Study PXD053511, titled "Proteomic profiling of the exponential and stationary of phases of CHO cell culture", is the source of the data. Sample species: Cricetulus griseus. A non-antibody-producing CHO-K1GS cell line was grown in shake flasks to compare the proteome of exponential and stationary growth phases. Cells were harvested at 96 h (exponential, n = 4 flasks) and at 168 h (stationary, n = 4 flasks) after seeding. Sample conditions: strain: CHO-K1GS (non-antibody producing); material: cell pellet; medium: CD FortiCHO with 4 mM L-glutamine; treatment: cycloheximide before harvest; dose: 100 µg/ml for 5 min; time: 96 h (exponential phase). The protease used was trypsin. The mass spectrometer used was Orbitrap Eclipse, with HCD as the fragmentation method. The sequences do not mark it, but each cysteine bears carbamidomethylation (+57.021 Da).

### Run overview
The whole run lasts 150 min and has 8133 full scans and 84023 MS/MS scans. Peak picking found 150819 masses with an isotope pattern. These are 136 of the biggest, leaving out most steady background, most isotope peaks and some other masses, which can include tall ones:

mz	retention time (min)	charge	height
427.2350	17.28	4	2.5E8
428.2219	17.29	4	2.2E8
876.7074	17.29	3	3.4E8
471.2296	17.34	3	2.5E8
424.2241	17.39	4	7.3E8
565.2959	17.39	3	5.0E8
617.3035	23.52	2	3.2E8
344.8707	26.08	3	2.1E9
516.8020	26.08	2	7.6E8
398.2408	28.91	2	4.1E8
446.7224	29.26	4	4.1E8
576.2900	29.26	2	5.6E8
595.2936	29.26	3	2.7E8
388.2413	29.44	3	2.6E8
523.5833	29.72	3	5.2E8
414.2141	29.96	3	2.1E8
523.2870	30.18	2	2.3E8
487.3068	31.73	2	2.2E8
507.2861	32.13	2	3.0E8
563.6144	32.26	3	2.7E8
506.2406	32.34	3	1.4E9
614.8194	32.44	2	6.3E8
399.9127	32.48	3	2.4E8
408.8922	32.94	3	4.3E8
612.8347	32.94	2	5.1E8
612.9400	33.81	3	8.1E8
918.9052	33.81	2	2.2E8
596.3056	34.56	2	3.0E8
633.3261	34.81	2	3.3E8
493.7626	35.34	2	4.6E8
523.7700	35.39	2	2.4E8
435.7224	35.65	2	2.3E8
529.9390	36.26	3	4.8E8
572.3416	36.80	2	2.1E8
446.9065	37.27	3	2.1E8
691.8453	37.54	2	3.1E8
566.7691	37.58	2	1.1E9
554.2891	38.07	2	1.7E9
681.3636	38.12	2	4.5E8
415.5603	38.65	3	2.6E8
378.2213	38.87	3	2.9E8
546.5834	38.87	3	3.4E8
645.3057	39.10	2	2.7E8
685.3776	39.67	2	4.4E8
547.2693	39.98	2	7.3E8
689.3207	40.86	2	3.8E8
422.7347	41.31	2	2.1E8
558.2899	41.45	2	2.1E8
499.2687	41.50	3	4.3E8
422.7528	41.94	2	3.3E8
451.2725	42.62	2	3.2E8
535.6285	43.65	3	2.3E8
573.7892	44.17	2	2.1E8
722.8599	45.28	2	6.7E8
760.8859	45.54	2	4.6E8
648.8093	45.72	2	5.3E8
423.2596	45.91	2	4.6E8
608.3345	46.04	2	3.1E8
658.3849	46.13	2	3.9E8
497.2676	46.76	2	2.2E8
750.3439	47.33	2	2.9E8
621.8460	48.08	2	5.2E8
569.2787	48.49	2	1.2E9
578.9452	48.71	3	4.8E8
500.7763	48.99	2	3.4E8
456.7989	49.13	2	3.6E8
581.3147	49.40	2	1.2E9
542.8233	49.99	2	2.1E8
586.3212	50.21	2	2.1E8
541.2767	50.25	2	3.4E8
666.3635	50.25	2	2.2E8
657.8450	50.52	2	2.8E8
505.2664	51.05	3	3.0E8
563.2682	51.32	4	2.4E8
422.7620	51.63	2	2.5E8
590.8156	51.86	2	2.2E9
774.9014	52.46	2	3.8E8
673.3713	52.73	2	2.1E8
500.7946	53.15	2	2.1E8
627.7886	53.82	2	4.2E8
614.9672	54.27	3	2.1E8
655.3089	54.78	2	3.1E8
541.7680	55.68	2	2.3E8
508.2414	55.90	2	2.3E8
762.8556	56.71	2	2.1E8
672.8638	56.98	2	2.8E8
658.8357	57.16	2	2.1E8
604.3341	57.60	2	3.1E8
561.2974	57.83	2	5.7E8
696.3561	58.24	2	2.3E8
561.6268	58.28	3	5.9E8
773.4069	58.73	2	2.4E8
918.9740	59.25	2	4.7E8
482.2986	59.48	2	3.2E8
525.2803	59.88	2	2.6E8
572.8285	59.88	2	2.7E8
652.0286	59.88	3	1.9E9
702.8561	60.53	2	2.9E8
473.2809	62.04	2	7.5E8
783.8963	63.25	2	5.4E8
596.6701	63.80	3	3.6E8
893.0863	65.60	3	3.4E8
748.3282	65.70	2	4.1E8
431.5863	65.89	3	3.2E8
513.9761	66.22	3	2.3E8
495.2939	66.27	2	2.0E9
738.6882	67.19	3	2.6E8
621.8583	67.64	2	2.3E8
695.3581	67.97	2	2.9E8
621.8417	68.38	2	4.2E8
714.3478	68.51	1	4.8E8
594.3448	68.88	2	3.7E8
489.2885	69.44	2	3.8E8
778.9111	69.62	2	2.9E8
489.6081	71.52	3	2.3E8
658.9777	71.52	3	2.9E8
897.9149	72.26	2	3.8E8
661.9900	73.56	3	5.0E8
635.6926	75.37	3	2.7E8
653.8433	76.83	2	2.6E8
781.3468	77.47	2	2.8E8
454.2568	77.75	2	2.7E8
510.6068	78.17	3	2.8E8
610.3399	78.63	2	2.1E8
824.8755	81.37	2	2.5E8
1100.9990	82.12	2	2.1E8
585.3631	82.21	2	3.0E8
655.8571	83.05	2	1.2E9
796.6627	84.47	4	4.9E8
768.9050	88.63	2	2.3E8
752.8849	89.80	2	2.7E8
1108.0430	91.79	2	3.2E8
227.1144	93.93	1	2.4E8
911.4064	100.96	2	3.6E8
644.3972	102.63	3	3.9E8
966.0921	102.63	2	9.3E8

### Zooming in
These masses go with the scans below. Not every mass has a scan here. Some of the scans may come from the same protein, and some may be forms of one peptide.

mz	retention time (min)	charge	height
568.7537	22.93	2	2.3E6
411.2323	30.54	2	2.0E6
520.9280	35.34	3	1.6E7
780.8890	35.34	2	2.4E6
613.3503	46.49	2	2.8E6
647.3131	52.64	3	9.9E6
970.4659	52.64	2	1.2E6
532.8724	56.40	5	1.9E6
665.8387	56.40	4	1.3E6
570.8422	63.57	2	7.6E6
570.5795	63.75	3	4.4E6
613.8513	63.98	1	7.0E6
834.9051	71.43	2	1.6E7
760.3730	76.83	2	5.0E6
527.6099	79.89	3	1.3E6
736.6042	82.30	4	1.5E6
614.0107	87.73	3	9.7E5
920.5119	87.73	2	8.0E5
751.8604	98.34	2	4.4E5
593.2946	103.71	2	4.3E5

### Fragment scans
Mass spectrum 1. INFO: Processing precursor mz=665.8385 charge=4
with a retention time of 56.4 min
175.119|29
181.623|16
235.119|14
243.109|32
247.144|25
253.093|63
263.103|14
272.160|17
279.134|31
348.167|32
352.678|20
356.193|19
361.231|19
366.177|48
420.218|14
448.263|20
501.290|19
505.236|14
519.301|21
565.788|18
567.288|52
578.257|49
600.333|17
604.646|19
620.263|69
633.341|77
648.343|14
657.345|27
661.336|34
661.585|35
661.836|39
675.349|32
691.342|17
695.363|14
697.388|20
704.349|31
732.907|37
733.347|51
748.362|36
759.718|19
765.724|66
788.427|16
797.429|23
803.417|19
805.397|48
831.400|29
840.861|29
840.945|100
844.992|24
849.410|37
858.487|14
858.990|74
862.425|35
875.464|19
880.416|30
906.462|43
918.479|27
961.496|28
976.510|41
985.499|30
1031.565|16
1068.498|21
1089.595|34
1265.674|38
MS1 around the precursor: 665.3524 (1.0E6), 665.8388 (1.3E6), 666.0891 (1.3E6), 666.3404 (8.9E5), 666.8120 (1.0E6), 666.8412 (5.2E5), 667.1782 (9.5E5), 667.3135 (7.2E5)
Interpretation: HDIPDLGTMSEAKPHLITHGFTSR [0.99]
Protein: IMP4, U3 small nucleolar ribonucleoprotein (Imp4, G3HXD9)
Identified fragments:
m/z 175.119: y1
m/z 235.119: int PH
m/z 253.093: b2
m/z 272.160: int LGT
m/z 348.167: b3-H2O
m/z 352.678: y6²⁺
m/z 366.177: b3
m/z 567.288: y5
m/z 578.257: b5
m/z 604.646: y16³⁺
m/z 633.341: y11²⁺
m/z 661.336: p-H2O⁴⁺
m/z 661.585: p-NH3⁴⁺
m/z 661.836: p-NH3⁴⁺+i
m/z 691.342: b6
m/z 697.388: y12²⁺
m/z 704.349: y6
m/z 732.907: y13²⁺
m/z 748.362: b7
m/z 765.724: y21³⁺
m/z 788.427: y14-H2O²⁺
m/z 797.429: y14²⁺
m/z 803.417: y22³⁺
m/z 805.397: y7
m/z 831.400: b8-H2O
m/z 840.945: y15²⁺
m/z 849.410: b8
m/z 906.462: y16²⁺
m/z 918.479: y8
m/z 985.499: y18²⁺
m/z 1031.565: y9
m/z 1265.674: y11

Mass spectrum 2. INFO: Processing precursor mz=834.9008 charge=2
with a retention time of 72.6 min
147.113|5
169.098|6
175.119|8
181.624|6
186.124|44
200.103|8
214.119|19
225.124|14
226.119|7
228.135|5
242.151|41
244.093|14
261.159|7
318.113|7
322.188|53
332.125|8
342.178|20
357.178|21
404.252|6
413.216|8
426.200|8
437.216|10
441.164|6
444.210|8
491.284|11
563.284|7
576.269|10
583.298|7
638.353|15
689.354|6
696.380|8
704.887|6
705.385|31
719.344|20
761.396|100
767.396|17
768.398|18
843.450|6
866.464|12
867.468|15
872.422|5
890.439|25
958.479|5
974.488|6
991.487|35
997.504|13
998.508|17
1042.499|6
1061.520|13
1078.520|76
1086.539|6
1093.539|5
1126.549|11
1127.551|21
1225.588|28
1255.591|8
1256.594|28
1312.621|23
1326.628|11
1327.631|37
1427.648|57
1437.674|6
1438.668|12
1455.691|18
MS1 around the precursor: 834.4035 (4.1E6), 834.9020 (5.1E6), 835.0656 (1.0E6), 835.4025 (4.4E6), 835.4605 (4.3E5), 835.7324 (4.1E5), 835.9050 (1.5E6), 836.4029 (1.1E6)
Interpretation: LQDSFSTEPNLDFR [0.99]
Protein: Nuclear pore complex protein Nup205 isoform X3 (Nup205, A0A9J7F4N1)
Identified fragments:
m/z 175.119: y1
m/z 225.124: b2-NH3
m/z 228.135: int NL
m/z 242.151: b2
m/z 244.093: int QD
m/z 322.188: y2
m/z 357.178: b3
m/z 426.200: b4-H2O
m/z 437.216: y3
m/z 444.210: b4
m/z 761.396: y6
m/z 872.422: y7-H2O
m/z 890.439: y7
m/z 991.487: y8
m/z 1078.520: y9
m/z 1225.588: y10
m/z 1312.621: y11
m/z 1427.648: y12
Probably mixed in: NVQAEEMVEFSSGLK (2+, m/z 834.40): y1 147.113, b2 214.119, b3 342.178, y4 404.252, b4 413.216, y5 491.284, y6 638.353, y7 767.396, y8 866.464, y9 997.504, y10 1126.549, y11 1255.591, y12 1326.628

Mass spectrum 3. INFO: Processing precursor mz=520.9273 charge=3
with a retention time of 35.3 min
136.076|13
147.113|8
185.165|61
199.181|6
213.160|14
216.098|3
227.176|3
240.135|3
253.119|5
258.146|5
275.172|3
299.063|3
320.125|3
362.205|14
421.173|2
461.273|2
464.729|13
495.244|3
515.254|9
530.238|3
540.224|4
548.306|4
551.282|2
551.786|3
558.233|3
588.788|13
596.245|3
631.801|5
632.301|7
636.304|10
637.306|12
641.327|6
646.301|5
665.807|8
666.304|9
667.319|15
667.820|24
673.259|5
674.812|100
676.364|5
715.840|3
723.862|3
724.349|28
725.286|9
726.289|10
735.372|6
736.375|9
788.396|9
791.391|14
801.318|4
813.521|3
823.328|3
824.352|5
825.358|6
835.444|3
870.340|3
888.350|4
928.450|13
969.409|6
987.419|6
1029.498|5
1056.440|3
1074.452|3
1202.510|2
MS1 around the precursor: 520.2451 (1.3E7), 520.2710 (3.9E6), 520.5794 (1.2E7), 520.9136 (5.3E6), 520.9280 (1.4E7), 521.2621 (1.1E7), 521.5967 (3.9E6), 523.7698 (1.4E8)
Interpretation: LVGDFTHDQSVSQK [0.99]
Protein: Nuclear pore complex protein Nup205 isoform X3 (Nup205, A0A9J7F4N1)
Identified fragments:
m/z 147.113: y1
m/z 185.165: a2
m/z 213.160: b2
m/z 216.098: int QS
m/z 258.146: y2-NH3
m/z 275.172: y2
m/z 320.125: int GDF
m/z 362.205: y3
m/z 421.173: int GDFT
m/z 461.273: y4
m/z 464.729: y8²⁺
m/z 515.254: y9²⁺
m/z 548.306: y5
m/z 588.788: y10²⁺
m/z 646.301: y11²⁺
m/z 665.807: y12-H2O²⁺
m/z 666.304: y12-NH3²⁺
m/z 674.812: y12²⁺
m/z 676.364: y6
m/z 715.840: y13-NH3²⁺
m/z 724.349: y13²⁺
m/z 791.391: y7
m/z 928.450: y8
m/z 1029.498: y9
Probably mixed in: DAHSQGEVVSCLEK (3+, m/z 520.25): b6 596.245, y5 636.304, b7 725.286, y6 735.372, b8 824.352

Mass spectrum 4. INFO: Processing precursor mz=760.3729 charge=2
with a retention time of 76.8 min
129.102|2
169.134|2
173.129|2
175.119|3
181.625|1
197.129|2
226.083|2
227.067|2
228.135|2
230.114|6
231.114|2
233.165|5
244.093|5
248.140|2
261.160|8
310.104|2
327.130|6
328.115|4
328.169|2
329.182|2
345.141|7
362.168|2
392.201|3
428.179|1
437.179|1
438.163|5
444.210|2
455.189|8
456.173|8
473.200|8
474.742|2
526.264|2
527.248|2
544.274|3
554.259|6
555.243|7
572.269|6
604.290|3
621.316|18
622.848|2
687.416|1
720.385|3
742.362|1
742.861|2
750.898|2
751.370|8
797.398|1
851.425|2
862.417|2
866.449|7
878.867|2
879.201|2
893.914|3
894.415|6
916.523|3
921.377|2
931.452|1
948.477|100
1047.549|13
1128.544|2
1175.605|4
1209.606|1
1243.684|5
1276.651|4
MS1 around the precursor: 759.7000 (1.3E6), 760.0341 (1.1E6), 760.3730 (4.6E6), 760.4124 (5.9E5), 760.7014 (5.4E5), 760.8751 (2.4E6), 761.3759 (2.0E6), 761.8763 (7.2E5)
Interpretation: QDTQVPMVPYWR [0.99]
Protein: Nuclear pore complex protein Nup205 isoform X3 (Nup205, A0A9J7F4N1)
Identified fragments:
m/z 169.134: int VP-CO
m/z 175.119: y1
m/z 197.129: int VP
m/z 226.083: b2-H2O
m/z 227.067: b2-NH3
m/z 228.135: int QV
m/z 230.114: int TQ
m/z 231.114: int MV
m/z 244.093: b2
m/z 327.130: b3-H2O
m/z 328.115: b3-NH3
m/z 328.169: int VPM
m/z 329.182: int TQV
m/z 345.141: b3
m/z 444.210: int DTQV
m/z 455.189: b4-H2O
m/z 456.173: b4-NH3
m/z 473.200: b4
m/z 474.742: y7²⁺
m/z 544.274: a5
m/z 554.259: b5-H2O
m/z 555.243: b5-NH3
m/z 572.269: b5
m/z 604.290: y4-NH3
m/z 621.316: y4
m/z 720.385: y5
m/z 751.370: p-H2O²⁺
m/z 851.425: y6
m/z 931.452: y7-NH3
m/z 948.477: y7
m/z 1047.549: y8
m/z 1175.605: y9
m/z 1276.651: y10

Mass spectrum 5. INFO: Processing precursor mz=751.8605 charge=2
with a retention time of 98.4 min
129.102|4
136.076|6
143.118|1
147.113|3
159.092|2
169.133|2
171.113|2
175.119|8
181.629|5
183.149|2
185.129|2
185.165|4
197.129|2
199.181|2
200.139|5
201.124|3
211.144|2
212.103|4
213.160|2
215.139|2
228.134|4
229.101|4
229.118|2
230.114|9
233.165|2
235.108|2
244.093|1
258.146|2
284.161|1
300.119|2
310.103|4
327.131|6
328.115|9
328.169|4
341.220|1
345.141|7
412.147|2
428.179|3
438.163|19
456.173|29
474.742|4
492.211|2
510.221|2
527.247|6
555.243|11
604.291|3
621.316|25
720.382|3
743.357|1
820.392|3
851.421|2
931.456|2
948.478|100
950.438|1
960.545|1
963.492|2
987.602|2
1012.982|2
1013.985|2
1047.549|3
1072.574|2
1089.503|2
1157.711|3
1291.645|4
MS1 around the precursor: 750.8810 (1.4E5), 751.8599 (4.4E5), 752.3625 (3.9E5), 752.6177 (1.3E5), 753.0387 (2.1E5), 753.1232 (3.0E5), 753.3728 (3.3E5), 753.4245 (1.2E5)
Against scan 4, this peptide measures about 17.02 Da lighter. Recurring here: that scan's y1, y4, y5, y6, y7, y7²⁺ and y8. Moved by the same mass: scan 4's b3 to 328.115, b4 to 456.173, b5 to 555.243.
Interpretation: (pyro)-QDTQVPMVPYWR [0.99]
Protein: Nuclear pore complex protein Nup205 isoform X3 (Nup205, A0A9J7F4N1)
Identified fragments:
m/z 136.076: Y immonium
m/z 159.092: W immonium
m/z 169.133: int VP-CO
m/z 175.119: y1
m/z 197.129: int VP
m/z 200.139: int QV-CO
m/z 212.103: int TQ-H2O
m/z 228.134: int QV
m/z 229.101: int PM
m/z 230.114: int TQ
m/z 300.119: a3
m/z 310.103: b3-H2O
m/z 327.131: int DTQ-H2O
m/z 328.115: b3
m/z 328.169: int VPM
m/z 345.141: int DTQ
m/z 428.179: a4
m/z 438.163: b4-H2O
m/z 456.173: b4
m/z 474.742: y7²⁺
m/z 527.247: a5
m/z 555.243: b5
m/z 604.291: y4-NH3
m/z 621.316: y4
m/z 720.382: y5
m/z 851.421: y6
m/z 931.456: y7-NH3
m/z 948.478: y7
m/z 1047.549: y8

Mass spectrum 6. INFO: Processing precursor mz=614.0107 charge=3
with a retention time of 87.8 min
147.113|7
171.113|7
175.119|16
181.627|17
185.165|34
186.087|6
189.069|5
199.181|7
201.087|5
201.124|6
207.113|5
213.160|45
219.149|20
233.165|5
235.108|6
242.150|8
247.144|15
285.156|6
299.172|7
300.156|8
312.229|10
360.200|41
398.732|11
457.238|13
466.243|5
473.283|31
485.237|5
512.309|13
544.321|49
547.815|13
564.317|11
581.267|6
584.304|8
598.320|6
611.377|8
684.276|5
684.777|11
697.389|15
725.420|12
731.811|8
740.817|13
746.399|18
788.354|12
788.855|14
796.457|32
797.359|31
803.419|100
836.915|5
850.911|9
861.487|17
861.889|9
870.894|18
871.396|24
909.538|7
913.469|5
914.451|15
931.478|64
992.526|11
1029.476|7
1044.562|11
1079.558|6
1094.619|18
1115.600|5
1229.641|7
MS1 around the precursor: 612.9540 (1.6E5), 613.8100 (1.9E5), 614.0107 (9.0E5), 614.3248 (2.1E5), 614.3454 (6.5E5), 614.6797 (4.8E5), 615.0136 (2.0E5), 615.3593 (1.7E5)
Interpretation: VLVAEVNALQGMAAIGQR [0.99]
Protein: Nuclear pore complex protein Nup205 isoform X3 (Nup205, A0A9J7F4N1)
Identified fragments:
m/z 171.113: int VA
m/z 175.119: y1
m/z 185.165: a2
m/z 186.087: int NA
m/z 189.069: int GM
m/z 201.087: int AE
m/z 213.160: b2
m/z 242.150: int LQ
m/z 285.156: int VNA
m/z 299.172: int NAL
m/z 300.156: int VAE
m/z 312.229: b3
m/z 360.200: y3
m/z 466.243: y9²⁺
m/z 473.283: y4
m/z 512.309: b5
m/z 544.321: y5
m/z 611.377: b6
m/z 725.420: b7
m/z 746.399: y7
m/z 796.457: b8
m/z 803.419: y8
m/z 909.538: b9
m/z 914.451: y9-NH3
m/z 931.478: y9
m/z 1044.562: y10
m/z 1094.619: b11
m/z 1115.600: y11
m/z 1229.641: y12

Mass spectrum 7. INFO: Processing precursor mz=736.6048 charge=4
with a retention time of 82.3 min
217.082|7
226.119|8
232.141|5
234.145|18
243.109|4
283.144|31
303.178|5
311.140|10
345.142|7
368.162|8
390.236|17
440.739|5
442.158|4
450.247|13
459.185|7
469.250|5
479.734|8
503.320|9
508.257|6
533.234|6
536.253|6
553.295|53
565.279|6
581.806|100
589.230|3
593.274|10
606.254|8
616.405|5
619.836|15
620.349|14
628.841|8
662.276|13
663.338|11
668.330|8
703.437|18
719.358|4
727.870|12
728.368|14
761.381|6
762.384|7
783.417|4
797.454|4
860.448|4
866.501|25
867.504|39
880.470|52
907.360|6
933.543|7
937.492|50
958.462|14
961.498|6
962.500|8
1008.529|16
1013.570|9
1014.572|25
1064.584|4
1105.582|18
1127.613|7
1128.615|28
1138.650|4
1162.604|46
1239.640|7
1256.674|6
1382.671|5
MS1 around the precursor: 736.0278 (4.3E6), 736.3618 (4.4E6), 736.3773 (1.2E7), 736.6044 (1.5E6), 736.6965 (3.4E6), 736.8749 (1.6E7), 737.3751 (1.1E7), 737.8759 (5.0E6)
Interpretation: LLHLLLDDMPVKPYSDGEGGMEDENR [0.60]
Protein: Nuclear pore complex protein Nup205 isoform X3 (Nup205, A0A9J7F4N1), if the peptide is right
Identified fragments:
m/z 533.234: y4
m/z 662.276: y5
m/z 761.381: b21³⁺
m/z 907.360: y8
m/z 933.543: b8
m/z 1064.584: b9
Probably mixed in: FYGPAGPYGIFAGR (2+, m/z 736.87): y2 232.141, y3 303.178, b2 311.140, b3 368.162, y4 450.247, b5 536.253, b6 593.274, y7 783.417, y8 880.470, y9 937.492, y10 1008.529, y11 1105.582, y12 1162.604

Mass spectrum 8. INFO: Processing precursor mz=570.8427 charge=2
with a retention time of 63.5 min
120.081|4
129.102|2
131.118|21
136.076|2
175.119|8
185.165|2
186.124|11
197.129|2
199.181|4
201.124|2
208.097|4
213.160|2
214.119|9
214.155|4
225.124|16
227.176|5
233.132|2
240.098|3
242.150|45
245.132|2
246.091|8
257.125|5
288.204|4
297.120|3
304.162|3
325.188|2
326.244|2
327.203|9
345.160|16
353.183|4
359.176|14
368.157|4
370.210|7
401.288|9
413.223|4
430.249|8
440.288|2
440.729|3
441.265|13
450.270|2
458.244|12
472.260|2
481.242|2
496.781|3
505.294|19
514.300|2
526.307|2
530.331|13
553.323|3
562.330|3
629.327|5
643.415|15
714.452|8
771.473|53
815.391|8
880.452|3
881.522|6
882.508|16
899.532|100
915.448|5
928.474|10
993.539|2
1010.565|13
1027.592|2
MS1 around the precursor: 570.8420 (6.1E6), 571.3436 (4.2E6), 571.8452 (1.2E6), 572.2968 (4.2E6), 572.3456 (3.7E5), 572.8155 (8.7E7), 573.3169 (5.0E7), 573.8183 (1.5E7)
Interpretation: LQQGALELLR [0.99]
Protein: Nuclear pore complex protein Nup205 isoform X3 (Nup205, A0A9J7F4N1)
Identified fragments:
m/z 175.119: y1
m/z 199.181: int LL-CO
m/z 214.155: a2
m/z 225.124: b2-NH3
m/z 227.176: int LL
m/z 242.150: b2
m/z 257.125: int QQ
m/z 288.204: y2
m/z 353.183: b3-NH3
m/z 370.210: b3
m/z 401.288: y3
m/z 441.265: y8-H2O²⁺
m/z 450.270: y8²⁺
m/z 481.242: b5-NH3
m/z 505.294: y9-H2O²⁺
m/z 514.300: y9²⁺
m/z 530.331: y4
m/z 562.330: p-NH3²⁺
m/z 643.415: y5
m/z 714.452: y6
m/z 771.473: y7
m/z 881.522: y8-H2O
m/z 882.508: y8-NH3
m/z 899.532: y8
m/z 1010.565: y9-NH3
m/z 1027.592: y9

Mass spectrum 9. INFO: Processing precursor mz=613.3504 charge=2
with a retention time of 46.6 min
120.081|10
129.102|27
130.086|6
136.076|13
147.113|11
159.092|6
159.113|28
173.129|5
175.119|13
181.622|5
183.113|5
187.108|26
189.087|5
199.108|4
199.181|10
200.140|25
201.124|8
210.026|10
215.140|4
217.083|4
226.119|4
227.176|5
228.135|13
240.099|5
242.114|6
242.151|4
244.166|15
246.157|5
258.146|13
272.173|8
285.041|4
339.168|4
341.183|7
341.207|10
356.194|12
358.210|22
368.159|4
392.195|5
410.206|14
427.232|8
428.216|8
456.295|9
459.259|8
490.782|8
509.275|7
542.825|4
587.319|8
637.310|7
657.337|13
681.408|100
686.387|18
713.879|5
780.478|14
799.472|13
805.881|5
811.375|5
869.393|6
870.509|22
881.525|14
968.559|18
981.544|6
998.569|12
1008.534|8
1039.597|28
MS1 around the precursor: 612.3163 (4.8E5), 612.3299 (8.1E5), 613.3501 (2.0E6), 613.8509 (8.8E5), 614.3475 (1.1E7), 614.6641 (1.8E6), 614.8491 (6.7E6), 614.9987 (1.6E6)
Interpretation: NLQAIVQTPGGK [0.99]
Protein: Centrosomal protein 135 (A0A8C2MSM8)
Identified fragments:
m/z 129.102: y1-H2O
m/z 130.086: y1-NH3
m/z 147.113: y1
m/z 187.108: y2-NH3
m/z 200.140: a2
m/z 228.135: b2
m/z 339.168: b3-NH3
m/z 341.183: y4-NH3
m/z 356.194: b3
m/z 358.210: y4
m/z 410.206: b4-NH3
m/z 427.232: b4
m/z 459.259: y5
m/z 490.782: y10-H2O²⁺
m/z 587.319: y6
m/z 686.387: y7
m/z 799.472: y8
m/z 870.509: y9
m/z 981.544: y10-NH3
m/z 998.569: y10

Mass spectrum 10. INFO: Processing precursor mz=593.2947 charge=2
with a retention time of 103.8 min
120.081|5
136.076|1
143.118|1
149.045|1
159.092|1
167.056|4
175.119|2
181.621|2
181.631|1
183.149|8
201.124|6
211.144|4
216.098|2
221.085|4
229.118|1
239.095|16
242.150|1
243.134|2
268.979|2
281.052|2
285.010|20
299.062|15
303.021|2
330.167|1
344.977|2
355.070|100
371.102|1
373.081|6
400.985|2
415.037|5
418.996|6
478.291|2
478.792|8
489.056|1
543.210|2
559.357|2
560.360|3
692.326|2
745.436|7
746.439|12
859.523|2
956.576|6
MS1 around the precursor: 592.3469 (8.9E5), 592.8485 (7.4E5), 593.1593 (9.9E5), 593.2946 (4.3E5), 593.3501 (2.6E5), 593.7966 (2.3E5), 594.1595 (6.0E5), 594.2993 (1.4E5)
Interpretation: TSQDFLFSQL [0.60]
Protein: Nuclear pore complex protein Nup205 isoform X3 (Nup205, A0A9J7F4N1), if the peptide is right
Identified fragments:
m/z 120.081: F immonium
m/z 242.150: y2-H2O
m/z 243.134: y2-NH3
m/z 330.167: y3-NH3
m/z 692.326: b6

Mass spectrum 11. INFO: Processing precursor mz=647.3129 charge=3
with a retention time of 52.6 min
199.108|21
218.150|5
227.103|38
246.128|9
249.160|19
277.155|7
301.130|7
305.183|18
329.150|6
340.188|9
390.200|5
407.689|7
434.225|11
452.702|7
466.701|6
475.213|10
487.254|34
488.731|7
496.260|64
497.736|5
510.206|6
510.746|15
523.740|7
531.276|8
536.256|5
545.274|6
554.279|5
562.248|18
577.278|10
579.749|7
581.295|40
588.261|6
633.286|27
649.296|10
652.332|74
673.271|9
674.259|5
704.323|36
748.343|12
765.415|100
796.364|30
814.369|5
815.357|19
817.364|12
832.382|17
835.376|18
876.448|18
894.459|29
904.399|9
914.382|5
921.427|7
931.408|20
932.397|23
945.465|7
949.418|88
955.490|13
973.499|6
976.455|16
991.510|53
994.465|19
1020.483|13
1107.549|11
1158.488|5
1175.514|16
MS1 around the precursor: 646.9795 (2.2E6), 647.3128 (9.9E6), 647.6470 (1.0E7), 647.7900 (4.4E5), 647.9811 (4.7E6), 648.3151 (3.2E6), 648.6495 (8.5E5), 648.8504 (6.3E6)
Interpretation: YLYHGNSNPELAFESAK [0.99]
Protein: Nuclear pore complex protein Nup205 isoform X3 (Nup205, A0A9J7F4N1)
Identified fragments:
m/z 199.108: int PE-CO
m/z 218.150: y2
m/z 227.103: int PE
m/z 249.160: a2
m/z 277.155: b2
m/z 301.130: int YH
m/z 305.183: y3
m/z 340.188: int PEL
m/z 434.225: y4
m/z 466.701: b8-NH3²⁺
m/z 475.213: b8²⁺
m/z 487.254: y9-H2O²⁺
m/z 496.260: y9²⁺
m/z 523.740: b9²⁺
m/z 577.278: b4
m/z 579.749: b10-NH3²⁺
m/z 581.295: y5
m/z 588.261: b10²⁺
m/z 652.332: y6
m/z 748.343: b6
m/z 765.415: y7
m/z 817.364: b7-H2O
m/z 835.376: b7
m/z 876.448: y8-H2O
m/z 894.459: y8
m/z 921.427: a8
m/z 931.408: b8-H2O
m/z 932.397: b8-NH3
m/z 949.418: b8
m/z 973.499: y9-H2O
m/z 991.510: y9
m/z 1158.488: b10-NH3
m/z 1175.514: b10

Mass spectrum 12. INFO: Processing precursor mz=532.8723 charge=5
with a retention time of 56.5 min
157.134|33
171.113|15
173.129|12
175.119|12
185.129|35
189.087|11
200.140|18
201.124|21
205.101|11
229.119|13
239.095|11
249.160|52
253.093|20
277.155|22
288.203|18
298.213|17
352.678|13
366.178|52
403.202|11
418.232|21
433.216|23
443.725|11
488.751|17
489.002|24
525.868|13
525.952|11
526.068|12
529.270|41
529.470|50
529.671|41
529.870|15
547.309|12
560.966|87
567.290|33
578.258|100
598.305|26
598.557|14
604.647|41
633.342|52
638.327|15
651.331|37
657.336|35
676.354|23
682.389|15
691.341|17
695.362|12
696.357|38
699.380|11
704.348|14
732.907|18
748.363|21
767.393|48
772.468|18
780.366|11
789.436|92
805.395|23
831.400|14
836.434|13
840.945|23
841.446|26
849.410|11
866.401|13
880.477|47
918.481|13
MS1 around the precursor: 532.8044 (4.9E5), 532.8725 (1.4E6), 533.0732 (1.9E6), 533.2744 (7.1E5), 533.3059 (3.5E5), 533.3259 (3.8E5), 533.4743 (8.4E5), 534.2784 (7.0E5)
Same neutral mass as scan 1, in a different charge state and at about the same time. Shared peaks include scan 1's y6, y6²⁺, y7, y8, y11²⁺, y13²⁺, y15²⁺ and y16³⁺.
Interpretation: HDIPDLGTMSEAKPHLITHGFTSR [0.99]
Protein: IMP4, U3 small nucleolar ribonucleoprotein (Imp4, G3HXD9)
Identified fragments:
m/z 171.113: int LG
m/z 175.119: y1
m/z 189.087: int TS
m/z 200.140: int AK
m/z 201.124: int DI-CO
m/z 229.119: int DI
m/z 253.093: b2
m/z 352.678: y6²⁺
m/z 366.178: b3
m/z 403.202: y7²⁺
m/z 529.270: p-H2O⁵⁺
m/z 529.470: p-NH3⁵⁺
m/z 529.671: p-NH3⁵⁺+i
m/z 529.870: p-NH3⁵⁺+2i
m/z 560.966: y15³⁺
m/z 567.290: y5
m/z 578.258: b5
m/z 604.647: y16³⁺
m/z 633.342: y11²⁺
m/z 638.327: y17³⁺
m/z 657.336: y18³⁺
m/z 691.341: b6
m/z 704.348: y6
m/z 732.907: y13²⁺
m/z 748.363: b7
m/z 805.395: y7
m/z 831.400: b8-H2O
m/z 840.945: y15²⁺
m/z 841.446: y15²⁺+i
m/z 849.410: b8
m/z 918.481: y8

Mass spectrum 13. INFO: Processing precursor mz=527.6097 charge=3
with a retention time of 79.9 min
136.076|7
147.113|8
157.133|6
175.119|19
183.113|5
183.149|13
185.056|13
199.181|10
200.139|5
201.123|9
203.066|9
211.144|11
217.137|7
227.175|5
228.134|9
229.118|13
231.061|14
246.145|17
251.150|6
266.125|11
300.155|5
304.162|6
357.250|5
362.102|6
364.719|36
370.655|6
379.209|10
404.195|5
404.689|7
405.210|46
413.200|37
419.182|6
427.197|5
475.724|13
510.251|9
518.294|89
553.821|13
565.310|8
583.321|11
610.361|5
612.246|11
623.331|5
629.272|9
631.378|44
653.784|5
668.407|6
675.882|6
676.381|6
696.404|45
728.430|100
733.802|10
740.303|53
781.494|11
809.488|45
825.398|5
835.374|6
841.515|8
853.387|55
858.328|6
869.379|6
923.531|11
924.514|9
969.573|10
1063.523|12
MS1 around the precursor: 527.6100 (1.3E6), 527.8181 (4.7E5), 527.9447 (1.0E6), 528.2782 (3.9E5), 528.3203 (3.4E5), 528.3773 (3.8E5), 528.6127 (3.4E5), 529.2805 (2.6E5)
Interpretation: DDMIHQLPLLTER [0.99]
Protein: Nuclear pore complex protein Nup205 isoform X3 (Nup205, A0A9J7F4N1)
Identified fragments:
m/z 175.119: y1
m/z 183.149: int LP-CO
m/z 199.181: int LL-CO
m/z 203.066: a2
m/z 211.144: int LP
m/z 227.175: int LL
m/z 231.061: b2
m/z 251.150: int IH
m/z 266.125: int HQ
m/z 304.162: y2
m/z 362.102: b3
m/z 364.719: y6²⁺
m/z 370.655: b6²⁺
m/z 379.209: int IHQ
m/z 405.210: y3
m/z 427.197: b7²⁺
m/z 475.724: b8²⁺
m/z 510.251: int MIHQ
m/z 518.294: y4
m/z 553.821: y9²⁺
m/z 610.361: y10²⁺
m/z 612.246: b5
m/z 631.378: y5
m/z 675.882: y11²⁺
m/z 676.381: y11²⁺+i
m/z 728.430: y6
m/z 740.303: b6
m/z 825.398: a7
m/z 835.374: b7-H2O
m/z 841.515: y7
m/z 853.387: b7
m/z 969.573: y8
m/z 1063.523: b9

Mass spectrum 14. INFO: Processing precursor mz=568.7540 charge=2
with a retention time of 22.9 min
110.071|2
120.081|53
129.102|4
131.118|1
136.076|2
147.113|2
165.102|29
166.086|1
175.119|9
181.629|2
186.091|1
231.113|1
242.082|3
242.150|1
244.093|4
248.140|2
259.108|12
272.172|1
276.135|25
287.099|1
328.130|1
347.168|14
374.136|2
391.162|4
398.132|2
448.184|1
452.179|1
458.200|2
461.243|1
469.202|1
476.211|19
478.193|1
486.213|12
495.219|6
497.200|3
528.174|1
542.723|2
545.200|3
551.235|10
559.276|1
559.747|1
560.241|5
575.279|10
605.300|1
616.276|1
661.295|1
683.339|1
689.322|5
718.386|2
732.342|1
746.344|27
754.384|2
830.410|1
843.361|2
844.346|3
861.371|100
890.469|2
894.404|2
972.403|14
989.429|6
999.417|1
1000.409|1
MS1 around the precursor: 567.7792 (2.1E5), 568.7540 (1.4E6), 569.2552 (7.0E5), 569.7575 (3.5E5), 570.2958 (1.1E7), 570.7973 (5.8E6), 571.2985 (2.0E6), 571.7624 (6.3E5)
Interpretation: FQDGNVEGDR [0.99]
Protein: Nuclear pore complex protein Nup205 isoform X3 (Nup205, A0A9J7F4N1)
Identified fragments:
m/z 120.081: F immonium
m/z 175.119: y1
m/z 244.093: int QD
m/z 248.140: a2
m/z 259.108: b2-NH3
m/z 276.135: b2
m/z 287.099: int DGN
m/z 347.168: y3
m/z 374.136: b3-NH3
m/z 391.162: b3
m/z 448.184: b4
m/z 458.200: y4-H2O
m/z 476.211: y4
m/z 486.213: y9-H2O²⁺
m/z 495.219: y9²⁺
m/z 545.200: b5-NH3
m/z 559.747: p-H2O²⁺
m/z 560.241: p-NH3²⁺
m/z 575.279: y5
m/z 661.295: b6
m/z 689.322: y6
m/z 746.344: y7
m/z 843.361: y8-H2O
m/z 844.346: y8-NH3
m/z 861.371: y8
m/z 972.403: y9-NH3
m/z 989.429: y9

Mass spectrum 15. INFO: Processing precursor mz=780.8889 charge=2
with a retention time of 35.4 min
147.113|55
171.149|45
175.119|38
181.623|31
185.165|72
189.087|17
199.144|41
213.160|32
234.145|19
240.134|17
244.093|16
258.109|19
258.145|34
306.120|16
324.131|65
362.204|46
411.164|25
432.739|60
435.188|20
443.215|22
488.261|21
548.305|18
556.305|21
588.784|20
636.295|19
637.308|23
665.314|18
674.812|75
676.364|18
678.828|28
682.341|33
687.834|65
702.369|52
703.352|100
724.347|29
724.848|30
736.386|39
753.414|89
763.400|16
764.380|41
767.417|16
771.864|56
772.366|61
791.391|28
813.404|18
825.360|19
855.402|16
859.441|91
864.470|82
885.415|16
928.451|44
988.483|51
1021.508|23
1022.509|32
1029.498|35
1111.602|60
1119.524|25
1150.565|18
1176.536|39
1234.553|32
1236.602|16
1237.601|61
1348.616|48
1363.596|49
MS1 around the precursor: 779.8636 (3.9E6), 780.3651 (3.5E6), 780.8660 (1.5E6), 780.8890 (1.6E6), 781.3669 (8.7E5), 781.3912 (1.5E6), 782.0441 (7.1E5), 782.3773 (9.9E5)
Same neutral mass as scan 3, at another charge and at about the same time. Shared peaks include that scan's y5, y6, y7, y8, y9, y10²⁺, y12²⁺ and y13²⁺.
Interpretation: LVGDFTHDQSVSQK [0.99]
Protein: Nuclear pore complex protein Nup205 isoform X3 (Nup205, A0A9J7F4N1)
Identified fragments:
m/z 147.113: y1
m/z 185.165: a2
m/z 213.160: b2
m/z 258.145: y2-NH3
m/z 362.204: y3
m/z 548.305: y5
m/z 588.784: y10²⁺
m/z 674.812: y12²⁺
m/z 676.364: y6
m/z 724.347: y13²⁺
m/z 724.848: y13²⁺+i
m/z 791.391: y7
m/z 885.415: b8
m/z 928.451: y8
m/z 1029.498: y9
m/z 1348.616: y12

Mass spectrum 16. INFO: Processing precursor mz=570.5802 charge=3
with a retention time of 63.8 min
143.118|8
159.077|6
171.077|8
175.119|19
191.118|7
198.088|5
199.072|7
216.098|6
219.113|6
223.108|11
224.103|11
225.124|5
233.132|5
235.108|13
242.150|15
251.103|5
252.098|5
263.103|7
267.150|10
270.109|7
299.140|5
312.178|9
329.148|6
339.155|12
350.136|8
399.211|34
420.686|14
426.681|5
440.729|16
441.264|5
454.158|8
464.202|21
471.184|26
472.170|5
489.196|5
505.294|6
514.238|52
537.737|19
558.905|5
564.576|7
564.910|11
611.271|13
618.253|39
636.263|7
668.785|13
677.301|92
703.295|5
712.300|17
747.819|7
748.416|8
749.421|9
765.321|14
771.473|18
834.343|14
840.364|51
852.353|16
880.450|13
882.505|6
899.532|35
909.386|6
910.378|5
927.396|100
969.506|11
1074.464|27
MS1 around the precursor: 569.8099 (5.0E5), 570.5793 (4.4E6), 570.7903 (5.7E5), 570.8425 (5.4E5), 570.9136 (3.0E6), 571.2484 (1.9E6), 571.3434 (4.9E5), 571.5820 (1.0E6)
Interpretation: QSASDFFSYYDSHR [0.99]
Protein: Nuclear pore complex protein Nup205 isoform X3 (Nup205, A0A9J7F4N1)
Identified fragments:
m/z 159.077: int SA
m/z 175.119: y1
m/z 198.088: b2-H2O
m/z 199.072: b2-NH3
m/z 216.098: b2
m/z 223.108: int SY-CO
m/z 235.108: int FS
m/z 251.103: int SY
m/z 263.103: int DF
m/z 270.109: b3-NH3
m/z 312.178: y2
m/z 339.155: y5²⁺
m/z 350.136: int SDF
m/z 399.211: y3
m/z 420.686: y6²⁺
m/z 464.202: y7²⁺
m/z 471.184: b5-H2O
m/z 472.170: b5-NH3
m/z 489.196: b5
m/z 514.238: y4
m/z 537.737: y8²⁺
m/z 564.576: p-H2O³⁺
m/z 564.910: p-H2O³⁺+i
m/z 611.271: y9²⁺
m/z 618.253: b6-H2O
m/z 636.263: b6
m/z 668.785: y10²⁺
m/z 677.301: y5
m/z 703.295: y11-H2O²⁺
m/z 712.300: y11²⁺
m/z 747.819: y12²⁺
m/z 765.321: b7-H2O
m/z 840.364: y6
m/z 852.353: b8-H2O
m/z 909.386: y7-H2O
m/z 910.378: y7-NH3
m/z 927.396: y7
m/z 1074.464: y8

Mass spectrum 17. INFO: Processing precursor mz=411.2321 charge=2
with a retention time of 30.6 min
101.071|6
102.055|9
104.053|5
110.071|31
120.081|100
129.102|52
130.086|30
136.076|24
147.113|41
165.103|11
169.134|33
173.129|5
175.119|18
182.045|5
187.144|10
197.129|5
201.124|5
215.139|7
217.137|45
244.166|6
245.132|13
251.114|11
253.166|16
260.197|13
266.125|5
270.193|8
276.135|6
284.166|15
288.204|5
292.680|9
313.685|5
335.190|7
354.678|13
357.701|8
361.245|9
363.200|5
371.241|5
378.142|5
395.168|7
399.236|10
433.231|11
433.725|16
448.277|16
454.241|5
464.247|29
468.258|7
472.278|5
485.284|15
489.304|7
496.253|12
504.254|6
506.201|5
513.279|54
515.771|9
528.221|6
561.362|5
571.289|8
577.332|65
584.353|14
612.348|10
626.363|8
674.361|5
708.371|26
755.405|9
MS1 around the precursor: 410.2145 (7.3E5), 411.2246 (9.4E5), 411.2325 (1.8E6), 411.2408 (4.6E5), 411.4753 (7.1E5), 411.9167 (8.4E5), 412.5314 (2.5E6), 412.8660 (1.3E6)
Interpretation: IMITTSR [0.98]
Protein: IMP4, U3 small nucleolar ribonucleoprotein (Imp4, G3HXD9)
Identified fragments:
m/z 104.053: M immonium
m/z 175.119: y1
m/z 217.137: a2
m/z 245.132: b2
m/z 363.200: y3
m/z 464.247: y4
m/z 577.332: y5
m/z 708.371: y6
Probably mixed in: LRENVFQEHQTLK (4+, m/z 411.22): y1 147.113, y2 260.197, b2 270.193, y3 361.245, b3 399.236, y4 489.304, b4 513.279, b5 612.348, y5 626.363, y6 755.405

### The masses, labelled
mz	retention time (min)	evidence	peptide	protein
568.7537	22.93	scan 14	FQDGNVEGDR	Nup205
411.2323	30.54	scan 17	IMITTSR	Imp4
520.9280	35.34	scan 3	LVGDFTHDQSVSQK	Nup205
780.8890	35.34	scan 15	LVGDFTHDQSVSQK	Nup205
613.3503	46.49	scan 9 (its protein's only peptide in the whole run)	NLQAIVQTPGGK	Centrosomal protein 135 (A0A8C2MSM8) (rests on one peptide)
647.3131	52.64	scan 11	YLYHGNSNPELAFESAK	Nup205
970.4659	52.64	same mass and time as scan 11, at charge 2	YLYHGNSNPELAFESAK	Nup205
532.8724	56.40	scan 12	HDIPDLGTMSEAKPHLITHGFTSR	Imp4
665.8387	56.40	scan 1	HDIPDLGTMSEAKPHLITHGFTSR	Imp4
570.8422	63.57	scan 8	LQQGALELLR	Nup205
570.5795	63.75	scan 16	QSASDFFSYYDSHR	Nup205
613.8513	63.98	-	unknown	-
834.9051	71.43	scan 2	LQDSFSTEPNLDFR	Nup205
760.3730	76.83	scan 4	QDTQVPMVPYWR	Nup205
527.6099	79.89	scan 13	DDMIHQLPLLTER	Nup205
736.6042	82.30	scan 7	LLHLLLDDMPVKPYSDGEGGMEDENR (uncertain)	Nup205, if the peptide is right
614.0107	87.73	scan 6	VLVAEVNALQGMAAIGQR	Nup205
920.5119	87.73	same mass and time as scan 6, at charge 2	VLVAEVNALQGMAAIGQR	Nup205
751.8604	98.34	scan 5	(pyro)-QDTQVPMVPYWR	Nup205
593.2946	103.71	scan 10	TSQDFLFSQL (uncertain)	Nup205, if the peptide is right

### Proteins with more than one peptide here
- Scans 1, 12 and 17: 2 peptides of IMP4, U3 small nucleolar ribonucleoprotein (Imp4, G3HXD9). These scans cover residues 85-91 and 171-194 of its 291 residues.
- Scans 2, 3, 4, 5, 6, 8, 11, 13, 14, 15 and 16: 9 peptides of Nuclear pore complex protein Nup205 isoform X3 (Nup205, A0A9J7F4N1). These scans cover residues 292-304, 902-918, 933-946, 1235-1252, 1566-1575, 1733-1742, 1797-1808, 1821-1834 and 1936-1949 of its 2012 residues. Scans 7 and 10 may belong here too.